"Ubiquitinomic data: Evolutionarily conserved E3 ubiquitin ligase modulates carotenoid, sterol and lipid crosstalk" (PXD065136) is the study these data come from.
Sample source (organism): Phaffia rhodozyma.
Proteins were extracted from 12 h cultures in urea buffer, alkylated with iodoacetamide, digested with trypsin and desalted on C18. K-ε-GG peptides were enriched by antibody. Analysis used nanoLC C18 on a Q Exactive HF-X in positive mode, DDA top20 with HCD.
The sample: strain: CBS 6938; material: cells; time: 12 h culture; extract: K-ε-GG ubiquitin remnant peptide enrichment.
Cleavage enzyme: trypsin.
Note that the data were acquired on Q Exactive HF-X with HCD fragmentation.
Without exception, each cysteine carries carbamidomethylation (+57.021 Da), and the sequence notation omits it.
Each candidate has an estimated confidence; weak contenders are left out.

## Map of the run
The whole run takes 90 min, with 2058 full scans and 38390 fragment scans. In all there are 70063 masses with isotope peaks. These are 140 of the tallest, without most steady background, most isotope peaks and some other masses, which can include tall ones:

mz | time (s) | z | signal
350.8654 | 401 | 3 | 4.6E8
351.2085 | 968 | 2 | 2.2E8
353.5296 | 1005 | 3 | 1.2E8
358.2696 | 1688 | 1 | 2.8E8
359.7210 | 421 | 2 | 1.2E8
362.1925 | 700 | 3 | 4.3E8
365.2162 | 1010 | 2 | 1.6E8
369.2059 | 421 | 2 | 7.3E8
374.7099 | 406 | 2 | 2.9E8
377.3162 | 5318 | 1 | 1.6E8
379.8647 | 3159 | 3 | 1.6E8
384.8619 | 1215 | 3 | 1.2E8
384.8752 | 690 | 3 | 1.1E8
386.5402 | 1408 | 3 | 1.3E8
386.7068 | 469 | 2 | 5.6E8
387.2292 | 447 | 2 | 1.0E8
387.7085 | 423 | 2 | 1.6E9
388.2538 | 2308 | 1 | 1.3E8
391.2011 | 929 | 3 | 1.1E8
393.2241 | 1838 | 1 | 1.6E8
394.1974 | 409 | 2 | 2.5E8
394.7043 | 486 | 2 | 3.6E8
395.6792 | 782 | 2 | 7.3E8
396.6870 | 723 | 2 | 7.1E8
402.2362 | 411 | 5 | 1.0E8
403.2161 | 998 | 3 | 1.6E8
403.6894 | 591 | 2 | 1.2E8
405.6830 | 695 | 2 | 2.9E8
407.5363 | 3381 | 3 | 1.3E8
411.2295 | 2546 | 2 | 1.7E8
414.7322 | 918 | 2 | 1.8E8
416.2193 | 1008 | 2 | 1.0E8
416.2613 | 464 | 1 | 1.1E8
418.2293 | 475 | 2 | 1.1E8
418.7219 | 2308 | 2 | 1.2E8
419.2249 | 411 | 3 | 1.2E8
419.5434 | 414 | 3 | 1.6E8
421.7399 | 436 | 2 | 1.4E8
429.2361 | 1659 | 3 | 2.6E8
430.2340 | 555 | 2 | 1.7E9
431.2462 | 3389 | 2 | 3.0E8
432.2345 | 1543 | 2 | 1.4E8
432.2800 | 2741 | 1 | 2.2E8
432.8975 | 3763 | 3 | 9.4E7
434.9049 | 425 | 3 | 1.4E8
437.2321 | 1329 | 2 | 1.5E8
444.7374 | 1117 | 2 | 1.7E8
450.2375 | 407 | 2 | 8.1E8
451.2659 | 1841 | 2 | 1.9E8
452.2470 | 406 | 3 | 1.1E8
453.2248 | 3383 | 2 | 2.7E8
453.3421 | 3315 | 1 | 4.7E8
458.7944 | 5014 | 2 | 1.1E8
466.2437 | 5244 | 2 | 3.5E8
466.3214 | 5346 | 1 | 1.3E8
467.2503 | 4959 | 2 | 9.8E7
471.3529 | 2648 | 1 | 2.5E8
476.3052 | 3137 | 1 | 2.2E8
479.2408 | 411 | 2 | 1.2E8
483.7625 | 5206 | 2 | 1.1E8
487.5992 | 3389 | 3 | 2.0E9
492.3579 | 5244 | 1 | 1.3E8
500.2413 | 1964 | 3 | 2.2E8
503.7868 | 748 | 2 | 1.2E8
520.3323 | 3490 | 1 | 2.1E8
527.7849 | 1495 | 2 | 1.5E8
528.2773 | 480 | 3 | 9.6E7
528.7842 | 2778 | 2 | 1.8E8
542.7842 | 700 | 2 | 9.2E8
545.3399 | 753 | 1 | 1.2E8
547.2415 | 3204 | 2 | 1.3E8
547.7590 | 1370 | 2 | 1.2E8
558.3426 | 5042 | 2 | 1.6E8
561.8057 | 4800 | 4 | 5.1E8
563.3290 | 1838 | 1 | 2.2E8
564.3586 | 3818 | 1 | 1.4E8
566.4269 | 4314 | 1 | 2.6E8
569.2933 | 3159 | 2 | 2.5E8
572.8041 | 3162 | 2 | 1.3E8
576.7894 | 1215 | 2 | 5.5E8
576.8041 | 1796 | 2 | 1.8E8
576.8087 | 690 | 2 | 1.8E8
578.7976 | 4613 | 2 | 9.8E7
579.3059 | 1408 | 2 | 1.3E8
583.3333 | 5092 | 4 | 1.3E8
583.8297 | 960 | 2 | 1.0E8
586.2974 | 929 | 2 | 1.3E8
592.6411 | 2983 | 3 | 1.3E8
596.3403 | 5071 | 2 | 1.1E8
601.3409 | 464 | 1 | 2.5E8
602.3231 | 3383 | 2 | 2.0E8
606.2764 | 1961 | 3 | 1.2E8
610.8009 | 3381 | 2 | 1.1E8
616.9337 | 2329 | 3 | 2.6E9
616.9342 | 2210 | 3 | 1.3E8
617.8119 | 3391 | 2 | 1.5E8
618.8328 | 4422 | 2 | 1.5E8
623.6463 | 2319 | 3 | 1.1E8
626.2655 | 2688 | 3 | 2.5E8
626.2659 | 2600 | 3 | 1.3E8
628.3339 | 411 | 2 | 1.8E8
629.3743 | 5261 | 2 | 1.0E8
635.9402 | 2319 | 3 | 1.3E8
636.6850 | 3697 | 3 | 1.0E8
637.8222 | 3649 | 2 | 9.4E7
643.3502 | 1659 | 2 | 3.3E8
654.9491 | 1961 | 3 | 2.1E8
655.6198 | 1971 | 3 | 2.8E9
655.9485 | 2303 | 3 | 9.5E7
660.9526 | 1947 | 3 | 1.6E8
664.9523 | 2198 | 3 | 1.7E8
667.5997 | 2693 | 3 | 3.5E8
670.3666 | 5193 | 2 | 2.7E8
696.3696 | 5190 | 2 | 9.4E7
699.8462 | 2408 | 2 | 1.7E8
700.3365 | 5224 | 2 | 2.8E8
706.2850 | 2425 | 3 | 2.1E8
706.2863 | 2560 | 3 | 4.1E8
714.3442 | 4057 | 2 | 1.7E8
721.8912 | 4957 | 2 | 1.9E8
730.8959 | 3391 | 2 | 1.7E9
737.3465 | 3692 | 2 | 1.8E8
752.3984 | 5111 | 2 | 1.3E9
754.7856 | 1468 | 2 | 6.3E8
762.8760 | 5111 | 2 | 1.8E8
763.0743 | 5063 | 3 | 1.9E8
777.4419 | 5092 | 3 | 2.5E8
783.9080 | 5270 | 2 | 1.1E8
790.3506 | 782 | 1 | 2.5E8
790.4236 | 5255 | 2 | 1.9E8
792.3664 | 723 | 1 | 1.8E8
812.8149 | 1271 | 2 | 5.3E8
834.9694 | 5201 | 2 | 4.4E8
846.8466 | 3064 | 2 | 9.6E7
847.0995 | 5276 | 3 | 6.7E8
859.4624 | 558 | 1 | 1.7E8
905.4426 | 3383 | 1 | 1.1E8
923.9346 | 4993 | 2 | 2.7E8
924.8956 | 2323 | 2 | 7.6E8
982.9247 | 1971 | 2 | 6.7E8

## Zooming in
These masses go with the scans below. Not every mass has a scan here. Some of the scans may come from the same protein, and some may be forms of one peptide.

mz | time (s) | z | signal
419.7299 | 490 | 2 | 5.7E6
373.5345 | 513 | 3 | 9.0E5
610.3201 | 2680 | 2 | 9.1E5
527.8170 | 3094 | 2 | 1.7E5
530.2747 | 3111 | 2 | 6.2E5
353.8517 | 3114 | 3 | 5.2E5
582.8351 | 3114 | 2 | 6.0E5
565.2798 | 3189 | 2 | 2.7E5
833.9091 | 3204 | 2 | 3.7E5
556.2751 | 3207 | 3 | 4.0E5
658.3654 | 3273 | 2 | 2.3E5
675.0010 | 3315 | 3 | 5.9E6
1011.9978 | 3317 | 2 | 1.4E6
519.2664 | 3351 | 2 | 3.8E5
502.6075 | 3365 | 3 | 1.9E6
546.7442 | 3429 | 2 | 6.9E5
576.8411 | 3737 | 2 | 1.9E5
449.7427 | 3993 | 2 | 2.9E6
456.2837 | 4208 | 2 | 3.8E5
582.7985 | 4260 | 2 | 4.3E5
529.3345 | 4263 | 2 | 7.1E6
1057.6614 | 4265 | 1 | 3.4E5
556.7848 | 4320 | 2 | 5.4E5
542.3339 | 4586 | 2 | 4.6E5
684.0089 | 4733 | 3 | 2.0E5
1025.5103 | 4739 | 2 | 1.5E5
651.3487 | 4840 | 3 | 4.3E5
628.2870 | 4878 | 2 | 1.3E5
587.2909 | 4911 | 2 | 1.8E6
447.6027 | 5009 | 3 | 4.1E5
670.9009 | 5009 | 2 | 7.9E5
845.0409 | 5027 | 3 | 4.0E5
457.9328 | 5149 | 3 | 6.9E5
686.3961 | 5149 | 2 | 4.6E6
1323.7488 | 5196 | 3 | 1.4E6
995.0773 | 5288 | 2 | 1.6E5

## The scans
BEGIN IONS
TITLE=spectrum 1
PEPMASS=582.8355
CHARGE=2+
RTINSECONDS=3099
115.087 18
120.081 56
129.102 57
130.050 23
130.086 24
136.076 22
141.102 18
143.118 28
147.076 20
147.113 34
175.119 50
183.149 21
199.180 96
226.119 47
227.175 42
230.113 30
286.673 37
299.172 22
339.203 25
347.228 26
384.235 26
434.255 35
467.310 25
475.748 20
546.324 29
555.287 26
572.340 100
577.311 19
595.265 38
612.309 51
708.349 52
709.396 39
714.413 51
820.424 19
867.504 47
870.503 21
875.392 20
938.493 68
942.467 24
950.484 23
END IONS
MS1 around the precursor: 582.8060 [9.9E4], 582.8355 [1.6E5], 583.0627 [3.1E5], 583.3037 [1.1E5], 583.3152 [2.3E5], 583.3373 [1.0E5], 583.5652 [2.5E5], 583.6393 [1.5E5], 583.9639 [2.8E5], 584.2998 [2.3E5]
Fragment matches:
129.102,y1-H2O
130.086,y1-NH3
136.076,Y immonium
147.113,y1
199.180,a2
227.175,b2
546.324,y5
820.424,y7-NH3
938.493,y8
ID: LLTQYGQTLK (0.90)

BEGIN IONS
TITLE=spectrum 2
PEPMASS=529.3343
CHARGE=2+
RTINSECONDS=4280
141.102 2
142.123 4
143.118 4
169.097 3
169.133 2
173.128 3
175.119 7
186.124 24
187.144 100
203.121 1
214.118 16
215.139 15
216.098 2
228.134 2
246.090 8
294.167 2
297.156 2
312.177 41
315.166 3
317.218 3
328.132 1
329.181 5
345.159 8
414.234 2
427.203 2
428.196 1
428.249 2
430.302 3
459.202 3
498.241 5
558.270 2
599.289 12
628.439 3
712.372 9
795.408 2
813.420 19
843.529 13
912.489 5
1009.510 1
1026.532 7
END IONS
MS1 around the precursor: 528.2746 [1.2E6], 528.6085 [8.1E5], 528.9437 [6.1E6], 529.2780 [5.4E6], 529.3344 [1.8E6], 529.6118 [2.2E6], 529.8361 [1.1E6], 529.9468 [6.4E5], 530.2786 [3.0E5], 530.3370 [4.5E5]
Fragment matches:
187.144,a2
215.139,b2
297.156,internal SQV-H2O
315.166,internal SQV
317.218,y3
414.234,internal SQVV
430.302,y4
628.439,y6
843.529,y8
ID: TISQVVIGLK (0.90)
Likely also present: TINVMNVTLTADHR, charge 3, m/z 528.94; its peaks: y1 175.119, y2 312.177, b3 329.181, y3 427.203, b4 428.249, y4 498.241, y5 599.289, y6 712.372, y7 813.420, y8 912.489, y9 1026.532

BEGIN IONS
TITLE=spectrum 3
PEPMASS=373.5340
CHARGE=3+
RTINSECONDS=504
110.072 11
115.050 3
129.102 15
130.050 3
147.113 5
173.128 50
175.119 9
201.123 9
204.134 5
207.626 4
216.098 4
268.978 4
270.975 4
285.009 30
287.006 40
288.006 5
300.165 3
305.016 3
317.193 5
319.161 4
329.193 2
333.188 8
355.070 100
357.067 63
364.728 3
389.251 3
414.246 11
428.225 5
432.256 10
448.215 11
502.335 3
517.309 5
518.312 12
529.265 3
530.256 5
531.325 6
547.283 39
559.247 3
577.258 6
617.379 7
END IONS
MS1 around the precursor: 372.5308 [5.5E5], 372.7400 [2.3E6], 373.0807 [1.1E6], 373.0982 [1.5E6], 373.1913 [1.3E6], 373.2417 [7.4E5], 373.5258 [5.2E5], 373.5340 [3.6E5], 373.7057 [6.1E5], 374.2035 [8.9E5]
Fragment matches:
110.072,H immonium
175.119,y1
207.626,y4 2+
300.165,y3-NH3
317.193,y3
414.246,y4
428.225,b8-H2O 2+
ID: HM(ox)AVLHPAAR (0.40); alternatively something else (0.60)

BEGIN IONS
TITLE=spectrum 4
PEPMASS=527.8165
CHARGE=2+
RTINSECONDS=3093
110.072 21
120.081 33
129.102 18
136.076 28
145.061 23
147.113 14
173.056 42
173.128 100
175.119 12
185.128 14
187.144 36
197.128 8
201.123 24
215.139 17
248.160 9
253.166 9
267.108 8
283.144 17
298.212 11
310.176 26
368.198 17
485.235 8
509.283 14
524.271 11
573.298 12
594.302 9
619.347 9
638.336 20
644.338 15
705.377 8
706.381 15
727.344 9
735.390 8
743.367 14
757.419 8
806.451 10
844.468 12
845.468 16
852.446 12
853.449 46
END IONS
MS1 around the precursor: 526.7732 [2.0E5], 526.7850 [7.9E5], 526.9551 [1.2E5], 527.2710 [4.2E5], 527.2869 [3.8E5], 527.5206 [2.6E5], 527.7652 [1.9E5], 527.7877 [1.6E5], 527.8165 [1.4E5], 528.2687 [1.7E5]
Fragment matches:
129.102,y1-H2O
147.113,y1
185.128,b2
298.212,b3
573.298,y7
644.338,y8
757.419,y9
ID: ALLLAGGPGTGK (0.90)

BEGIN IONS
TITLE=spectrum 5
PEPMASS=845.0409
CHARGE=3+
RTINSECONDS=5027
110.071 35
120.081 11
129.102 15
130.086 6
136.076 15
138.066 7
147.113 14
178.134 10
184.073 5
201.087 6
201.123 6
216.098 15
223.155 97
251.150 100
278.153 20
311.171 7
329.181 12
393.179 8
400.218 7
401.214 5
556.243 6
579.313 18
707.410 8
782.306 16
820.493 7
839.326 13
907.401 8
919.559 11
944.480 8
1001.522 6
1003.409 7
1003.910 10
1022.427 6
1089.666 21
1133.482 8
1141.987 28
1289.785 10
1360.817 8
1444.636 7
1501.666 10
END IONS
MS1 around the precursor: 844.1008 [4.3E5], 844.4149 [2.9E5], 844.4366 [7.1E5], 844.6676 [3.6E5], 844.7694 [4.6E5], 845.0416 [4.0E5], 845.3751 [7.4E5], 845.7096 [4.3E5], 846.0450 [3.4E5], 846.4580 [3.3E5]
Fragment matches:
110.071,H immonium
120.081,F immonium
129.102,y1-H2O
130.086,y1-NH3
136.076,Y immonium
147.113,y1
223.155,a2
251.150,b2
278.153,y2
393.179,y3
556.243,y4
907.401,y7
1022.427,y8
1133.482,y20-NH3 2+
1141.987,y20 2+
1444.636,y12
1501.666,y13
ID: HLPGCCLGHGPPIDDGFFYDMK (0.90)

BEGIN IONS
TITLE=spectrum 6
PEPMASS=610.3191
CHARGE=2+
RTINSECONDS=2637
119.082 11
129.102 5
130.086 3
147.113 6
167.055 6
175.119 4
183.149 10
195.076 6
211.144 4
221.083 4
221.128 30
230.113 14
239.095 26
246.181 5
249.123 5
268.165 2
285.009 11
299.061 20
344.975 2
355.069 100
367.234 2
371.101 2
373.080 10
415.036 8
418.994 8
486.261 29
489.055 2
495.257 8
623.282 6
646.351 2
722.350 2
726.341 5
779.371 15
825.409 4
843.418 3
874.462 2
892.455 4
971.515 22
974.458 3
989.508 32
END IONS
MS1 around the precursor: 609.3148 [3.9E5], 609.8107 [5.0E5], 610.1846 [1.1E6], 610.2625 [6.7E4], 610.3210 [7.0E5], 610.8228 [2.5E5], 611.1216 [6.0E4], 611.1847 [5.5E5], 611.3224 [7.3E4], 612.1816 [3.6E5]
Fragment matches:
129.102,y1-H2O
130.086,y1-NH3
147.113,y1
221.128,a2
246.181,y2
249.123,b2
486.261,y8 2+
646.351,y5
726.341,internal PLDRDE
874.462,y7
971.515,y8
974.458,b8
ID: TFPLDRDEVK (0.99)

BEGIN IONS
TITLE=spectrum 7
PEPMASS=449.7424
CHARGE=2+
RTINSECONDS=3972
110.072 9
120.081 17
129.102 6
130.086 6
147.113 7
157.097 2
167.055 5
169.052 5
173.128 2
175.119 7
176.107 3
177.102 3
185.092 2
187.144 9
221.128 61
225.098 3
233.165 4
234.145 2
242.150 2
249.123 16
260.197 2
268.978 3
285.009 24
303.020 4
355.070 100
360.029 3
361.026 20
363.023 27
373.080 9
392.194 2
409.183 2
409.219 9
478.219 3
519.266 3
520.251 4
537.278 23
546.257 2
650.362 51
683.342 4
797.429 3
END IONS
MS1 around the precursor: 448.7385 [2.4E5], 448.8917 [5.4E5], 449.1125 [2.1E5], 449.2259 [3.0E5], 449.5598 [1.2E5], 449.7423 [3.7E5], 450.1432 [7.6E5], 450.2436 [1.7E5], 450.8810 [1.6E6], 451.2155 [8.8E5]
Fragment matches:
120.081,F immonium
175.119,y1
221.128,a2
242.150,internal LQ
249.123,b2
392.194,y3-NH3
409.219,y3
519.266,y4-H2O
520.251,y4-NH3
537.278,y4
650.362,y5
797.429,y6
ID: TFLQSFR (0.99)

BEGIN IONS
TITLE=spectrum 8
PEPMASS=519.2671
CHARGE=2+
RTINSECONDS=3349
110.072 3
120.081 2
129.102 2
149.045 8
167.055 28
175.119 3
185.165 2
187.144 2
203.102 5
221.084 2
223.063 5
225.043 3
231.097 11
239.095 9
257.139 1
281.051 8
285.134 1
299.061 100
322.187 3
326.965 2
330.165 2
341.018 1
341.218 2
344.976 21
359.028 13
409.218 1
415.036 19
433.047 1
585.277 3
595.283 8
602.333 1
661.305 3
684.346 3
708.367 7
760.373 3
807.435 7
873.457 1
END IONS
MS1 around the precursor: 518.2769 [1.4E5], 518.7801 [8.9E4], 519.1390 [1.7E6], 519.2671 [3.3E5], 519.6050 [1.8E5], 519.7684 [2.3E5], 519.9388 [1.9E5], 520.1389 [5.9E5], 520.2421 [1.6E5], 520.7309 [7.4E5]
Fragment matches:
120.081,F immonium
175.119,y1
203.102,a2
231.097,b2
322.187,y2
330.165,b3
409.218,y3
595.283,y5
708.367,y6
807.435,y7
ID: TEVLGESFR (0.99)

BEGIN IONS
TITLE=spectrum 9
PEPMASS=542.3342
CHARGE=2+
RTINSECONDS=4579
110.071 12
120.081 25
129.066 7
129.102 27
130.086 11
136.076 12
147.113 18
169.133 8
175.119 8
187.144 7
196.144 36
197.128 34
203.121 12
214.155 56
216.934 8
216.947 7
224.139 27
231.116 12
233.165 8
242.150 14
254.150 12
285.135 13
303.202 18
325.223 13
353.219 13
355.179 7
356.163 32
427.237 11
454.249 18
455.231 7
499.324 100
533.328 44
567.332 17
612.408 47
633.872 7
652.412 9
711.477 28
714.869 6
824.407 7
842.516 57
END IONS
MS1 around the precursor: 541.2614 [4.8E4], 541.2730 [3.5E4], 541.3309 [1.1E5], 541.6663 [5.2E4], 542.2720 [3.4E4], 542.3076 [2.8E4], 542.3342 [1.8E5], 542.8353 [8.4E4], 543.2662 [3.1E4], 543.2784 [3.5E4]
Fragment matches:
129.102,y1-H2O
130.086,y1-NH3
147.113,y1
169.133,internal PV-CO
197.128,internal PV
203.121,internal MV-CO
214.155,a2
224.139,b2-H2O
231.116,internal MV
242.150,b2
254.150,internal PVG
303.202,y3
353.219,internal PVGV
355.179,b3-H2O
356.163,b3-NH3
454.249,b4-H2O
455.231,b4-NH3
499.324,y5
533.328,p-H2O 2+
567.332,b5-H2O
612.408,y6
711.477,y7
842.516,y8
ID: QIMVIPVGVK (0.99)

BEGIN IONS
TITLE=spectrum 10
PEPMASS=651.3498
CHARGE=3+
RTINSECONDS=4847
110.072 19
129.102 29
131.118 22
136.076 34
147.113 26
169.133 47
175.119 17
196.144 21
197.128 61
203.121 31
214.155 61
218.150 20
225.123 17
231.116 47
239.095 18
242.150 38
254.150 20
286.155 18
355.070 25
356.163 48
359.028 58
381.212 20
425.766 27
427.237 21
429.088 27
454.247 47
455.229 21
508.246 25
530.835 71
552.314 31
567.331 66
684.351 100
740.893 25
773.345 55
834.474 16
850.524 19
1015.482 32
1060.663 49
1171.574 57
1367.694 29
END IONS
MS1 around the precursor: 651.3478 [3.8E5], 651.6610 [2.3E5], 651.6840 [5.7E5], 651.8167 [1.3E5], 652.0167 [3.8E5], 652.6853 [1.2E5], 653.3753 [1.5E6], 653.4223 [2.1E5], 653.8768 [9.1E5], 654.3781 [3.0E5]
Against scan 9, the neutral mass is about 868.37 Da heavier. Shared peaks include that scan's b2 and y1. Moved by the same mass: that scan's y3 to 1171.574 (y9 here), y5 to 1367.694 (y11 here).
Fragment matches:
129.102,y1-H2O
136.076,Y immonium
147.113,y1
169.133,internal PV-CO
197.128,internal PV
203.121,internal MV-CO
214.155,a2
218.150,y2
225.123,b2-NH3
231.116,internal MV
242.150,b2
254.150,internal PVG
356.163,b3-NH3
381.212,y3
454.247,b4-H2O
455.229,b4-NH3
508.246,y7 2+
567.331,b5-H2O
684.351,y11 2+
740.893,y12 2+
773.345,y6
1015.482,y7
1171.574,y9
1367.694,y11
ID: QIMVIPVGVK(gg)YNDYAK (0.99)

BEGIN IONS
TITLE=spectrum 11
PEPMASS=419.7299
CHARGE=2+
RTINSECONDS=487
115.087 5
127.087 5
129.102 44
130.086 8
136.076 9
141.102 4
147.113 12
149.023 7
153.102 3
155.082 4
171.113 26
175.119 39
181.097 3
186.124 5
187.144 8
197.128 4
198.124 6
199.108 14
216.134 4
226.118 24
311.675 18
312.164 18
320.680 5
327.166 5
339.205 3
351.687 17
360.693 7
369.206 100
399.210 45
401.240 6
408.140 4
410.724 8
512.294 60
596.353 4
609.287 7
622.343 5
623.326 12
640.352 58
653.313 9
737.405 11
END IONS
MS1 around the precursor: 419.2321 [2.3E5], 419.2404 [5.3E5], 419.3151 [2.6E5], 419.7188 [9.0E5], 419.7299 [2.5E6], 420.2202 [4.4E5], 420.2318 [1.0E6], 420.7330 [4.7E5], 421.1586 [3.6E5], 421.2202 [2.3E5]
Fragment matches:
171.113,a2
175.119,y1
181.097,b2-H2O
198.124,internal PQ-CO
199.108,b2
226.118,internal PQ
311.675,y5-H2O 2+
312.164,y5-NH3 2+
320.680,y5 2+
327.166,b3
339.205,internal PQI
360.693,y6-NH3 2+
369.206,y6 2+
399.210,y3
410.724,p-H2O 2+
512.294,y4
622.343,y5-H2O
623.326,y5-NH3
640.352,y5
737.405,y6
ID: TPQISHR (0.99)

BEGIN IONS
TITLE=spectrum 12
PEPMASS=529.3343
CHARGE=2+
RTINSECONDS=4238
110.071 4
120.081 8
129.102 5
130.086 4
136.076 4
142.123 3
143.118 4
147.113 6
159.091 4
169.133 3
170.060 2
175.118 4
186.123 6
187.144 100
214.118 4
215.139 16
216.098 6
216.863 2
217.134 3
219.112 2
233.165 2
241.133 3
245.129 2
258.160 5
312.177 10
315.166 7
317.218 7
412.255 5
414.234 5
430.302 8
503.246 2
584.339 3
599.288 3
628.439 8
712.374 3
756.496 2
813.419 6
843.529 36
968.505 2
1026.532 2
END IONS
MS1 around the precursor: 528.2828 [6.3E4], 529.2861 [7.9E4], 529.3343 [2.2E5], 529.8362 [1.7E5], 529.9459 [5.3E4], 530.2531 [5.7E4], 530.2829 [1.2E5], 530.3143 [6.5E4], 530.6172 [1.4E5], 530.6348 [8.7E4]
Same precursor as scan 2. Recurring here: that scan's b2, y3, y4, y6 and y8.
Fragment matches:
129.102,y1-H2O
130.086,y1-NH3
147.113,y1
187.144,a2
215.139,b2
216.098,internal SQ
315.166,internal SQV
317.218,y3
414.234,internal SQVV
430.302,y4
628.439,y6
756.496,y7
843.529,y8
ID: TISQVVIGLK (0.99)
Likely also present: TINVMNVTLTADHR, charge 3, m/z 528.94; its peaks: y1 175.118, y2 312.177, y5 599.288, y6 712.374, y7 813.419, y9 1026.532

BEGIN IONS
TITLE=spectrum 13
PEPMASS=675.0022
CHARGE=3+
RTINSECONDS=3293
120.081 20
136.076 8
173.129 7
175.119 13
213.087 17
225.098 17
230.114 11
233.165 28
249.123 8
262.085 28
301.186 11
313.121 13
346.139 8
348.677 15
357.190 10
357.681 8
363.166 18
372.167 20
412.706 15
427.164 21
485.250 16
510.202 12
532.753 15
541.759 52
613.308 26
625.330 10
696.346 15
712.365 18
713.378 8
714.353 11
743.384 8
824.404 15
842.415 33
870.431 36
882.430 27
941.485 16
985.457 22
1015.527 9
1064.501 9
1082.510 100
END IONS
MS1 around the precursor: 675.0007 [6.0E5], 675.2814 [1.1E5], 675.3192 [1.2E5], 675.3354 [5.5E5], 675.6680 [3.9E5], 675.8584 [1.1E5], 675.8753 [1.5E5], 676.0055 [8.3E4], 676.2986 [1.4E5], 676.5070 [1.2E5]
Fragment matches:
120.081,F immonium
136.076,Y immonium
175.119,y1
213.087,internal PD
225.098,b2
230.114,internal QT
348.677,b6-H2O 2+
357.681,b6 2+
372.167,b3
412.706,b7-H2O 2+
485.250,b4
532.753,y10-H2O 2+
541.759,y10 2+
613.308,b5
625.330,y5
696.346,b6-H2O
712.365,y6
714.353,b6
824.404,b7-H2O
842.415,b7
870.431,y8
941.485,b8
985.457,y9
1064.501,y10-H2O
1082.510,y10
ID: SHFIQTQVPDGTSSTVYR (0.99)

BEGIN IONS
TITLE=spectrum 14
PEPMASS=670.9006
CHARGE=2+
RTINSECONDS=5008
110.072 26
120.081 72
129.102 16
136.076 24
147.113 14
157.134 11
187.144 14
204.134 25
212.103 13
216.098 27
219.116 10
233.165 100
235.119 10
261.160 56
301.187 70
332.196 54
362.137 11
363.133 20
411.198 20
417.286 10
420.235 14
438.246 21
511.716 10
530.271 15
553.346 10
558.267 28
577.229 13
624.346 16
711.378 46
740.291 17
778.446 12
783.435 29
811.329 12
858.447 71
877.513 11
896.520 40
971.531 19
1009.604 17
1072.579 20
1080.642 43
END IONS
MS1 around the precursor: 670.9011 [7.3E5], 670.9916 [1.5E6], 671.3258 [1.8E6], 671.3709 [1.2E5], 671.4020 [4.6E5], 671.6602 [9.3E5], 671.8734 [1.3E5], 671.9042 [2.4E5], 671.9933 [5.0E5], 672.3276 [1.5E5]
Fragment matches:
110.072,H immonium
120.081,F immonium
129.102,y1-H2O
147.113,y1
204.134,y2
233.165,a2
261.160,b2
332.196,b3
553.346,y5
783.435,y7
896.520,y8
1009.604,y9
1080.642,y10
ID: FIAILTEHLVGK (0.99)
Likely also present: TNM(ox)VDYAQTLFSSVHPGK, charge 3, m/z 670.99; its peaks: b2 216.098, y3 301.187, b3 363.133, y4 438.246, b5 577.229, y6 624.346, y7 711.378, b6 740.291, b7 811.329, y8 858.447, y9 971.531, y10 1072.579

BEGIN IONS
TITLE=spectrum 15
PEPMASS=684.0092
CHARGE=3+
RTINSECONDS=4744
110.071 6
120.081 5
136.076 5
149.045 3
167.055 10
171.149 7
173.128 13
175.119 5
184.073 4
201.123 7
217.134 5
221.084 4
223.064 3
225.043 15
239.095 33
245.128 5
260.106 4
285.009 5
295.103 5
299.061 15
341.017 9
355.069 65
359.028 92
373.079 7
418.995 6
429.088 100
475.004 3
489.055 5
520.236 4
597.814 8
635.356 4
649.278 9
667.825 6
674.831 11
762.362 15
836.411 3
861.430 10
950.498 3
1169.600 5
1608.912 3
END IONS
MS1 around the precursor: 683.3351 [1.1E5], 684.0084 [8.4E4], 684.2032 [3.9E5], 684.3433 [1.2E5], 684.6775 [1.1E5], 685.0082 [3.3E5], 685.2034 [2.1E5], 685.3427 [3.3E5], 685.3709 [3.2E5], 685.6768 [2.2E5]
Fragment matches:
173.128,a2
175.119,y1
201.123,b2
520.236,y4
649.278,y5
762.362,y6
861.430,y7
ID: TVSVVCTGANSLVLEESER (0.90)

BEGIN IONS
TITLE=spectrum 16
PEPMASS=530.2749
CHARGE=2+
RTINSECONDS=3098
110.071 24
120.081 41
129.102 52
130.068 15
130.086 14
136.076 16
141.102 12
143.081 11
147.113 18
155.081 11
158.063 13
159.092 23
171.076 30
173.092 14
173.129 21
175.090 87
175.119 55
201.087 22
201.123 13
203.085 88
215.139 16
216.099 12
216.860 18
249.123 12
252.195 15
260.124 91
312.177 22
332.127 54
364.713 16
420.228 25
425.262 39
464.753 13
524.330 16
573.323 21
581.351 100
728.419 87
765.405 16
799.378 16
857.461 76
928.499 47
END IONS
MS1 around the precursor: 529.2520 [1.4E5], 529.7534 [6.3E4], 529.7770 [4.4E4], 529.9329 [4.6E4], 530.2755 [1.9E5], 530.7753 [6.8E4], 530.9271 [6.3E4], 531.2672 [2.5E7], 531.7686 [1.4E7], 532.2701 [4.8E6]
Fragment matches:
110.071,H immonium
120.081,F immonium
173.092,internal AE-CO
175.090,a2
175.119,y1
201.087,internal AE
203.085,b2
312.177,y2
332.127,b3
364.713,y6 2+
420.228,y7-H2O 2+
425.262,y3
464.753,y8 2+
524.330,y4
581.351,y5
728.419,y6
857.461,y7
928.499,y8
ID: MAEFGVLHR (0.99)

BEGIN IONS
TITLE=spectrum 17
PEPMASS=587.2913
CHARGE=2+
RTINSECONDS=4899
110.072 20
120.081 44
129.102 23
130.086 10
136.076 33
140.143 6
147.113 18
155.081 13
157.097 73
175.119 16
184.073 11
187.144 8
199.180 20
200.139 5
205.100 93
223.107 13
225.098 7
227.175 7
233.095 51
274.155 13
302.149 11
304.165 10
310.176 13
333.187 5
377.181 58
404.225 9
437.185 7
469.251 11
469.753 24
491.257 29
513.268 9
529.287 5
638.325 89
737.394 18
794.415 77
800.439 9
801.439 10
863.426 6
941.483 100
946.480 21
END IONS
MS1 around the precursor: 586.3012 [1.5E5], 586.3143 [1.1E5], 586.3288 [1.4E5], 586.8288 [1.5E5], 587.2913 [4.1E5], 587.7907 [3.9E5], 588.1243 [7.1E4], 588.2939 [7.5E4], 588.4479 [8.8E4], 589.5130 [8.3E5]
Fragment matches:
120.081,F immonium
129.102,internal GV-CO
157.097,internal GV
175.119,y1
205.100,a2
233.095,b2
304.165,internal FGV
333.187,y3
377.181,internal FSAA
404.225,y4
437.185,b4
491.257,y5
638.325,y6
737.394,y7
794.415,y8
941.483,y9
ID: TMFGVFSAASR (0.99)

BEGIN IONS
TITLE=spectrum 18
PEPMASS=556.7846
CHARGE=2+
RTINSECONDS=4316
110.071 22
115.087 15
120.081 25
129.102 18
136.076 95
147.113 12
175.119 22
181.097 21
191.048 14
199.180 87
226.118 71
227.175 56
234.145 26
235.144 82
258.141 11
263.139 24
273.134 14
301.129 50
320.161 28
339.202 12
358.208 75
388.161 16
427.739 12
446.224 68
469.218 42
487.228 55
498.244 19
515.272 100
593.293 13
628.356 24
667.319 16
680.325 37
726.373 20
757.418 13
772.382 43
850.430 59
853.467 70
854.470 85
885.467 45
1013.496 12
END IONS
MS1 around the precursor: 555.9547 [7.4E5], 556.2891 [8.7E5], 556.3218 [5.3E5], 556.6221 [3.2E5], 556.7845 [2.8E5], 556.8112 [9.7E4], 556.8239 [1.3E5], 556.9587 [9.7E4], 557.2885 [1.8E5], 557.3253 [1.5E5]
Fragment matches:
120.081,F immonium
129.102,y1-H2O
136.076,Y immonium
147.113,y1
234.145,y2
235.144,a2
263.139,b2
320.161,b3
446.224,y4
498.244,y9-H2O 2+
593.293,y5
680.325,y6
850.430,y8
1013.496,y9
ID: VYGISFPDSK (0.99)
Likely also present: HYSVPTQPQIPGWR, charge 3, m/z 555.95; its peaks: y1 175.119, b2 301.129, b3 388.161, b4 487.228, y4 515.272, y5 628.356, y7 853.467

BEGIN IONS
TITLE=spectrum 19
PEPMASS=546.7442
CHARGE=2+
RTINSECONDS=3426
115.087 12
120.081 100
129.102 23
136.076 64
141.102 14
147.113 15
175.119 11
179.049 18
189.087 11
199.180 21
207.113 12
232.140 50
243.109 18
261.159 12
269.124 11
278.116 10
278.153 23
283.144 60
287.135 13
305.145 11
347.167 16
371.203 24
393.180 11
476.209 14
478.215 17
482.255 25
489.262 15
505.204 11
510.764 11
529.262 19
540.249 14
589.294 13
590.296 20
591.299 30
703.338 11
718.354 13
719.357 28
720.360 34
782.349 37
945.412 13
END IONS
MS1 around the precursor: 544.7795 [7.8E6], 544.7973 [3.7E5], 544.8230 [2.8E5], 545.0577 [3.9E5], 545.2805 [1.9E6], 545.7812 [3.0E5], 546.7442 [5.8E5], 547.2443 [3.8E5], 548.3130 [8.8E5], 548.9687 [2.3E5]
Fragment matches:
120.081,F immonium
129.102,y1-H2O
136.076,Y immonium
147.113,y1
278.153,y2
283.144,a2
393.180,y3
505.204,internal NQFD
540.249,y4
782.349,y6
945.412,y7
ID: FYNQFDMK (0.99)

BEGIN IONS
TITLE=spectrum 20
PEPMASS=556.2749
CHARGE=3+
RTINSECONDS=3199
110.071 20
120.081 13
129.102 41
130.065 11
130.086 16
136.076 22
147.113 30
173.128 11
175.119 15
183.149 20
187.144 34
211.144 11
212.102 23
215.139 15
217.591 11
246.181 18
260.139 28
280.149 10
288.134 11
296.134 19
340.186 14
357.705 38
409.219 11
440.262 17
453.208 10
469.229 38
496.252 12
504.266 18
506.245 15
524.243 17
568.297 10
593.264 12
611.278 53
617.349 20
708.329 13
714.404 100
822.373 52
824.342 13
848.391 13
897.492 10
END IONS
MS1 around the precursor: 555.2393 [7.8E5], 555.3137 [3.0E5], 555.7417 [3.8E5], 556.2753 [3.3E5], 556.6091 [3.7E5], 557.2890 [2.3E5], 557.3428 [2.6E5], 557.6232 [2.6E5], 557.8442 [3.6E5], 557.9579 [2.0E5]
Fragment matches:
110.071,H immonium
129.102,y1-H2O
130.086,y1-NH3
147.113,y1
183.149,internal PI-CO
211.144,internal PI
212.102,internal PN
246.181,y2
296.134,b3
340.186,internal PIE
357.705,y6 2+
409.219,b4
453.208,internal HLSD
469.229,internal PIEE
496.252,b5
504.266,y4
568.297,internal PIEEV
593.264,b6-H2O
611.278,b6
617.349,y5
708.329,b7
714.404,y6
822.373,b8
ID: TGHLSDPNMPIEEVK (0.99)

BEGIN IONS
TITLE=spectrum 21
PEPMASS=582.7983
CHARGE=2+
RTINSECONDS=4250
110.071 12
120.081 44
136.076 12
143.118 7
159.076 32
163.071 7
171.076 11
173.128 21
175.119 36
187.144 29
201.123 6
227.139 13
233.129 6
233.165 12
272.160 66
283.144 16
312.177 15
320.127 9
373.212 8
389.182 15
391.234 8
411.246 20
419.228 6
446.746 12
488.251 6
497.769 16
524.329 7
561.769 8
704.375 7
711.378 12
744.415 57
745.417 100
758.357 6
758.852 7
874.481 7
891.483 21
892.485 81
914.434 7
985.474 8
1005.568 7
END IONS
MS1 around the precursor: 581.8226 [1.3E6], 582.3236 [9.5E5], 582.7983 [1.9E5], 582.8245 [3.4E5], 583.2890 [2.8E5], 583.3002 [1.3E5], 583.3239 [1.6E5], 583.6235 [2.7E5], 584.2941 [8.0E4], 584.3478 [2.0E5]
Fragment matches: none
ID: unassigned

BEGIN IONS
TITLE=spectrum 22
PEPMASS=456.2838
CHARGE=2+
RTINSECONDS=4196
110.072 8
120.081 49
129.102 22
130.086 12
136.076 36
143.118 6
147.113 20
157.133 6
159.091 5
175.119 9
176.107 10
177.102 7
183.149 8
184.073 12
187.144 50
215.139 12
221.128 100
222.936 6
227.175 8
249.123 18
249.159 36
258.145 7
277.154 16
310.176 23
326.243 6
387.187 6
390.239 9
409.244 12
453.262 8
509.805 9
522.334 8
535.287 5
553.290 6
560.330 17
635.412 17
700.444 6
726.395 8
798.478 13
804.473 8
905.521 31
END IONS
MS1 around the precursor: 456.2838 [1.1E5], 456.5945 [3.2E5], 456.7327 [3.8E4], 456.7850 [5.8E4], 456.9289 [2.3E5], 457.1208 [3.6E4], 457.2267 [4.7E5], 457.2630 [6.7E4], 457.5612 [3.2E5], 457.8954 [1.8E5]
Fragment matches:
129.102,y1-H2O
130.086,y1-NH3
136.076,Y immonium
147.113,y1
249.159,a2
277.154,b2
310.176,y2
326.243,internal IIV
390.239,b3
409.244,y3
522.334,y4
635.412,y5
798.478,y6
ID: IYIIVYK (0.99)

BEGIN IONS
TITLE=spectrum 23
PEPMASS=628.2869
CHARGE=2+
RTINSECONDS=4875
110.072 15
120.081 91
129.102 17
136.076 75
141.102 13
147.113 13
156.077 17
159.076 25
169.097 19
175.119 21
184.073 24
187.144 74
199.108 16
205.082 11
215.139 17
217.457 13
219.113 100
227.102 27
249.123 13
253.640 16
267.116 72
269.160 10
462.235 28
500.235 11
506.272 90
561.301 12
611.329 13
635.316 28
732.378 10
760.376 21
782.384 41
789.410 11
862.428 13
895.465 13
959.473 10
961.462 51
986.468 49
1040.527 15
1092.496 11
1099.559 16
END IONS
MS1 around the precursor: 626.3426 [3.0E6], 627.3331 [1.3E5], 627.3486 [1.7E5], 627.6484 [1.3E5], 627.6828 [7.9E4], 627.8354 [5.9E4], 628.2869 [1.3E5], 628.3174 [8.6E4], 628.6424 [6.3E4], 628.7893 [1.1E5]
Fragment matches:
129.102,y1-H2O
136.076,Y immonium
147.113,y1
267.116,a2
462.235,y3
561.301,y4
789.410,y6
961.462,y8
1092.496,y9
ID: YMGDLDVWEK (0.99)
Likely also present: TGNYRPAPEIFEPFSR, charge 3, m/z 627.65; its peaks: b2 159.076, y1 175.119, y4 506.272, y5 635.316, b7 760.376, y6 782.384, y7 895.465, b9 986.468

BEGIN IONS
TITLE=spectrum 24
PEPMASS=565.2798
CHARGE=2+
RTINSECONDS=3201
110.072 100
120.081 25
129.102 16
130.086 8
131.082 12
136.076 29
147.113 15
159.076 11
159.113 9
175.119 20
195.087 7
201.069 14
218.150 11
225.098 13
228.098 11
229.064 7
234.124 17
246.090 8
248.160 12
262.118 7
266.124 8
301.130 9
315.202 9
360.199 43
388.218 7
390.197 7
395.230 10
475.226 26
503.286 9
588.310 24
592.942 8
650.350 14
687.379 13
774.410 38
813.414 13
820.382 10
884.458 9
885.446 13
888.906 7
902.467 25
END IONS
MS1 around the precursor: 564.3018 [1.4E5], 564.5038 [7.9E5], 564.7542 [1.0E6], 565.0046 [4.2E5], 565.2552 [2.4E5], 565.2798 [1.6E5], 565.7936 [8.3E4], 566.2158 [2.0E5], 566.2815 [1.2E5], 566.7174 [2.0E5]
Fragment matches:
120.081,F immonium
129.102,y1-H2O
130.086,y1-NH3
131.082,a2
136.076,Y immonium
147.113,y1
159.076,b2
218.150,y2
228.098,b3-H2O
390.197,y4
503.286,y5
650.350,y6
813.414,y7
884.458,y8
ID: ASSAYFLGDAK (0.99)
Likely also present: MNFSHGSYEYHQSVIDNAR, charge 4, m/z 564.50; its peaks: y1 175.119, b2 246.090, y3 360.199, y4 475.226, y5 588.310, y6 687.379, y7 774.410, y8 902.467

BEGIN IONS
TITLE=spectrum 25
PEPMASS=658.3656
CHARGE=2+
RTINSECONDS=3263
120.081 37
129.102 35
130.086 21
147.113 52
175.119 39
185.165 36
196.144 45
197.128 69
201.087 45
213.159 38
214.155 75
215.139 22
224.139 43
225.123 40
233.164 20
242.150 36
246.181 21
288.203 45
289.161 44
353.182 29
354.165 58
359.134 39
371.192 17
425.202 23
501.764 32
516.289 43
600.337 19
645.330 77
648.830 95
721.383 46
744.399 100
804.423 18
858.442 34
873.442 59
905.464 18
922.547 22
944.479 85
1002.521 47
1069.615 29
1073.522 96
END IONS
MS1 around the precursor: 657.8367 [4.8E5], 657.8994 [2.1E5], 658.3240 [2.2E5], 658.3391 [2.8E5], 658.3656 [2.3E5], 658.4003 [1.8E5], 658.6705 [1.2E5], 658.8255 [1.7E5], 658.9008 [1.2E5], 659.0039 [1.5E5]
Fragment matches:
175.119,y1
185.165,a2
213.159,b2
288.203,y2
501.764,y9 2+
804.423,y7
905.464,y8
1002.521,y9
ID: LVTPTSTNVDLR (0.99)
Likely also present: QLEAEVENIGGR, charge 2, m/z 657.84; its peaks: b2 242.150, y3 289.161, b3 371.192, y5 516.289, y6 645.330, y7 744.399, y8 873.442, y9 944.479, y10 1073.522

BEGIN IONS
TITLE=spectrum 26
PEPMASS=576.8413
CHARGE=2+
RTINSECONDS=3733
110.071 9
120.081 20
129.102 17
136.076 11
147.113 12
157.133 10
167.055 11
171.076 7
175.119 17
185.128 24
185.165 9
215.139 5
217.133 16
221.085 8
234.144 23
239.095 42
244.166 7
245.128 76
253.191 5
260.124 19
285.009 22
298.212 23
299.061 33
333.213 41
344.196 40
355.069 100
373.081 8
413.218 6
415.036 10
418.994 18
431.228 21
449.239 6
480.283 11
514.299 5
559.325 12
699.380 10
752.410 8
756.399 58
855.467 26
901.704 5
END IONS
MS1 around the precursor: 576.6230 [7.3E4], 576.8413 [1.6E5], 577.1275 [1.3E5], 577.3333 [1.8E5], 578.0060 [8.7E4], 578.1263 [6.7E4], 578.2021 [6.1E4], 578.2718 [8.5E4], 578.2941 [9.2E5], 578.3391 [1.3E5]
Fragment matches:
157.133,a2
175.119,y1
185.128,b2
298.212,b3
514.299,y4
699.380,y7
756.399,y8
855.467,y9
ID: ALIVGGGAPEIR (0.99)

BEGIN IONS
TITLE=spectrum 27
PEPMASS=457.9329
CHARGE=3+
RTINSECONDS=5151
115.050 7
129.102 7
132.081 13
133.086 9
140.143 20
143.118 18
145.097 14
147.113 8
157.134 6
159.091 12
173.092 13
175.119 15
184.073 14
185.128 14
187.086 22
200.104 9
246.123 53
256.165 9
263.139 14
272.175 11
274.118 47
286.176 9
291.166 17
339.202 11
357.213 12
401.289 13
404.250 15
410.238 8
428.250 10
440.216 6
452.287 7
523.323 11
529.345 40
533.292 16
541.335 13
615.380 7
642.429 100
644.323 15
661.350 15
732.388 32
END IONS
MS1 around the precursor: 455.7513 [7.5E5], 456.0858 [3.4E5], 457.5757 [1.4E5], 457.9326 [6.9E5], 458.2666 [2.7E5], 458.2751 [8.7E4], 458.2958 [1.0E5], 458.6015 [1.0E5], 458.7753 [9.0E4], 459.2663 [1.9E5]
Fragment matches:
129.102,y1-H2O
145.097,a2
147.113,y1
173.092,b2
256.165,internal ALA
286.176,b3
291.166,y3
339.202,b4-H2O
357.213,b4
404.250,y4
452.287,b5-H2O
523.323,b6-H2O
533.292,y5
541.335,b6
644.323,y6-NH3
661.350,y6
732.388,y7
ID: TALALAVAQELGSK (0.99)

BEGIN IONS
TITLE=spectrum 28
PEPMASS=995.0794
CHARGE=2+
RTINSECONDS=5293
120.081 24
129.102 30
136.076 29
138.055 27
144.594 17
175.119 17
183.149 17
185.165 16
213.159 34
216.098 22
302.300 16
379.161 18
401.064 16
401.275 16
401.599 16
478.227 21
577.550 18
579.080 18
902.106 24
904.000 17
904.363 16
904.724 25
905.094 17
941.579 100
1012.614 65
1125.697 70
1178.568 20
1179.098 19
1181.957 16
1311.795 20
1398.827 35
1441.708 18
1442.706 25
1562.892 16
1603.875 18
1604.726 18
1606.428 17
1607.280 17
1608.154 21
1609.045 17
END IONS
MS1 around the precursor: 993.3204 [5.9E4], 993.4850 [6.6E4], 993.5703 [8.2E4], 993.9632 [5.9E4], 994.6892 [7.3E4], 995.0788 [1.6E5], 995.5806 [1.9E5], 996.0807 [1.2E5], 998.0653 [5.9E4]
Fragment matches:
136.076,Y immonium
175.119,y1
185.165,a2
213.159,b2
379.161,internal SQY
478.227,internal VSQY
941.579,y9
1012.614,y10
1125.697,y11
1311.795,y13
1398.827,y14
ID: IVSQYSSVLAPIAVSSVLR (0.90)

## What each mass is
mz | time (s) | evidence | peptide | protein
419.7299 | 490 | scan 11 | TPQISHR | Guanine nucleotide exchange factor (A0A0F7SE79)
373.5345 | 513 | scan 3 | HM(ox)AVLHPAAR (only a guess) | T-complex protein 1 subunit delta (A0A0F7SVP9), if the peptide is right
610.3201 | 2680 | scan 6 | TFPLDRDEVK | RuvB-like helicase (A0A0F7STM3)
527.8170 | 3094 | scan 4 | ALLLAGGPGTGK | RuvB-like helicase (A0A0F7STM3)
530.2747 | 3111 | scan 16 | MAEFGVLHR | Probable threonine--tRNA ligase, cytoplasmic (A0A0F7SQQ8)
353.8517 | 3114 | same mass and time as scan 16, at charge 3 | MAEFGVLHR | Probable threonine--tRNA ligase, cytoplasmic (A0A0F7SQQ8)
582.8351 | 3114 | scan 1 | LLTQYGQTLK | T-complex protein 1 subunit delta (A0A0F7SVP9)
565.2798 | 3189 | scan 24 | ASSAYFLGDAK | Probable threonine--tRNA ligase, cytoplasmic (A0A0F7SQQ8)
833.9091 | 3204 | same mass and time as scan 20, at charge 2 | TGHLSDPNMPIEEVK | Phospholipase (A0A0F7SL85)
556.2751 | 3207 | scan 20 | TGHLSDPNMPIEEVK | Phospholipase (A0A0F7SL85)
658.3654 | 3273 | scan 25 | LVTPTSTNVDLR | T-complex protein 1 subunit delta (A0A0F7SVP9)
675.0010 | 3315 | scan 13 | SHFIQTQVPDGTSSTVYR | Probable threonine--tRNA ligase, cytoplasmic (A0A0F7SQQ8)
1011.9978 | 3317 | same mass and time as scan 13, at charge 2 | SHFIQTQVPDGTSSTVYR | Probable threonine--tRNA ligase, cytoplasmic (A0A0F7SQQ8)
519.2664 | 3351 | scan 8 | TEVLGESFR | RuvB-like helicase (A0A0F7STM3)
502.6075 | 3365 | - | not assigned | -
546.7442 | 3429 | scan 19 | FYNQFDMK | Probable threonine--tRNA ligase, cytoplasmic (A0A0F7SQQ8)
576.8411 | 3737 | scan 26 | ALIVGGGAPEIR | T-complex protein 1 subunit delta (A0A0F7SVP9)
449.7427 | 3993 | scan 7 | TFLQSFR | Guanine nucleotide exchange factor (A0A0F7SE79)
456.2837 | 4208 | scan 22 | IYIIVYK | Phospholipase (A0A0F7SL85)
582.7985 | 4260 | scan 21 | not assigned | -
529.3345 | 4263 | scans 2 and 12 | TISQVVIGLK | RuvB-like helicase (A0A0F7STM3)
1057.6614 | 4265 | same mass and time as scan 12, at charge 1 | TISQVVIGLK | RuvB-like helicase (A0A0F7STM3)
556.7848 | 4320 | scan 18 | VYGISFPDSK | Probable threonine--tRNA ligase, cytoplasmic (A0A0F7SQQ8)
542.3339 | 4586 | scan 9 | QIMVIPVGVK | Probable threonine--tRNA ligase, cytoplasmic (A0A0F7SQQ8)
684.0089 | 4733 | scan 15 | TVSVVCTGANSLVLEESER | T-complex protein 1 subunit delta (A0A0F7SVP9)
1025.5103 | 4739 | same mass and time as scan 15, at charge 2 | TVSVVCTGANSLVLEESER | T-complex protein 1 subunit delta (A0A0F7SVP9)
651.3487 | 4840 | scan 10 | QIMVIPVGVK(gg)YNDYAK | Probable threonine--tRNA ligase, cytoplasmic (A0A0F7SQQ8)
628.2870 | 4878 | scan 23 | YMGDLDVWEK | Probable threonine--tRNA ligase, cytoplasmic (A0A0F7SQQ8)
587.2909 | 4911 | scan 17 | TMFGVFSAASR | Guanine nucleotide exchange factor (A0A0F7SE79)
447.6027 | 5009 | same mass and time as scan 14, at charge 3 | FIAILTEHLVGK | Probable threonine--tRNA ligase, cytoplasmic (A0A0F7SQQ8)
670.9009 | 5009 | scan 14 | FIAILTEHLVGK | Probable threonine--tRNA ligase, cytoplasmic (A0A0F7SQQ8)
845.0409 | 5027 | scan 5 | HLPGCCLGHGPPIDDGFFYDMK | Probable threonine--tRNA ligase, cytoplasmic (A0A0F7SQQ8)
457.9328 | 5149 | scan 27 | TALALAVAQELGSK | RuvB-like helicase (A0A0F7STM3)
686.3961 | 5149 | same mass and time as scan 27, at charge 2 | TALALAVAQELGSK | RuvB-like helicase (A0A0F7STM3)
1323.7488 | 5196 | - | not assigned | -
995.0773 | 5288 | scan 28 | IVSQYSSVLAPIAVSSVLR | T-complex protein 1 subunit delta (A0A0F7SVP9)

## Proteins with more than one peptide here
- Scans 1, 15, 25, 26 and 28: 5 peptides of T-complex protein 1 subunit delta (A0A0F7SVP9, Phaffia rhodozyma). These scans cover residues 166-196, 376-394, 411-422 and 426-435 of its 530 residues. Scan 3 may belong here too.
- Scans 2, 4, 6, 8, 12 and 27: 5 peptides of RuvB-like helicase (A0A0F7STM3, Phaffia rhodozyma). These scans cover residues 64-89, 108-116, 152-161 and 370-379 of its 463 residues.
- Scans 5, 9, 10, 13, 14, 16, 18, 19, 23 and 24: 10 peptides of Probable threonine--tRNA ligase, cytoplasmic (A0A0F7SQQ8, Phaffia rhodozyma). These scans cover residues 190-211, 261-278, 305-315, 322-331, 459-467, 511-518, 531-540, 630-641 and 650-665 of its 756 residues.
- Scans 7, 11 and 17: 3 peptides of Guanine nucleotide exchange factor (A0A0F7SE79, Phaffia rhodozyma). These scans cover residues 176-182, 1016-1022 and 1497-1507 of its 2011 residues.
- Scans 20 and 22: 2 peptides of Phospholipase (A0A0F7SL85, Phaffia rhodozyma). These scans cover residues 141-147 and 818-832 of its 874 residues.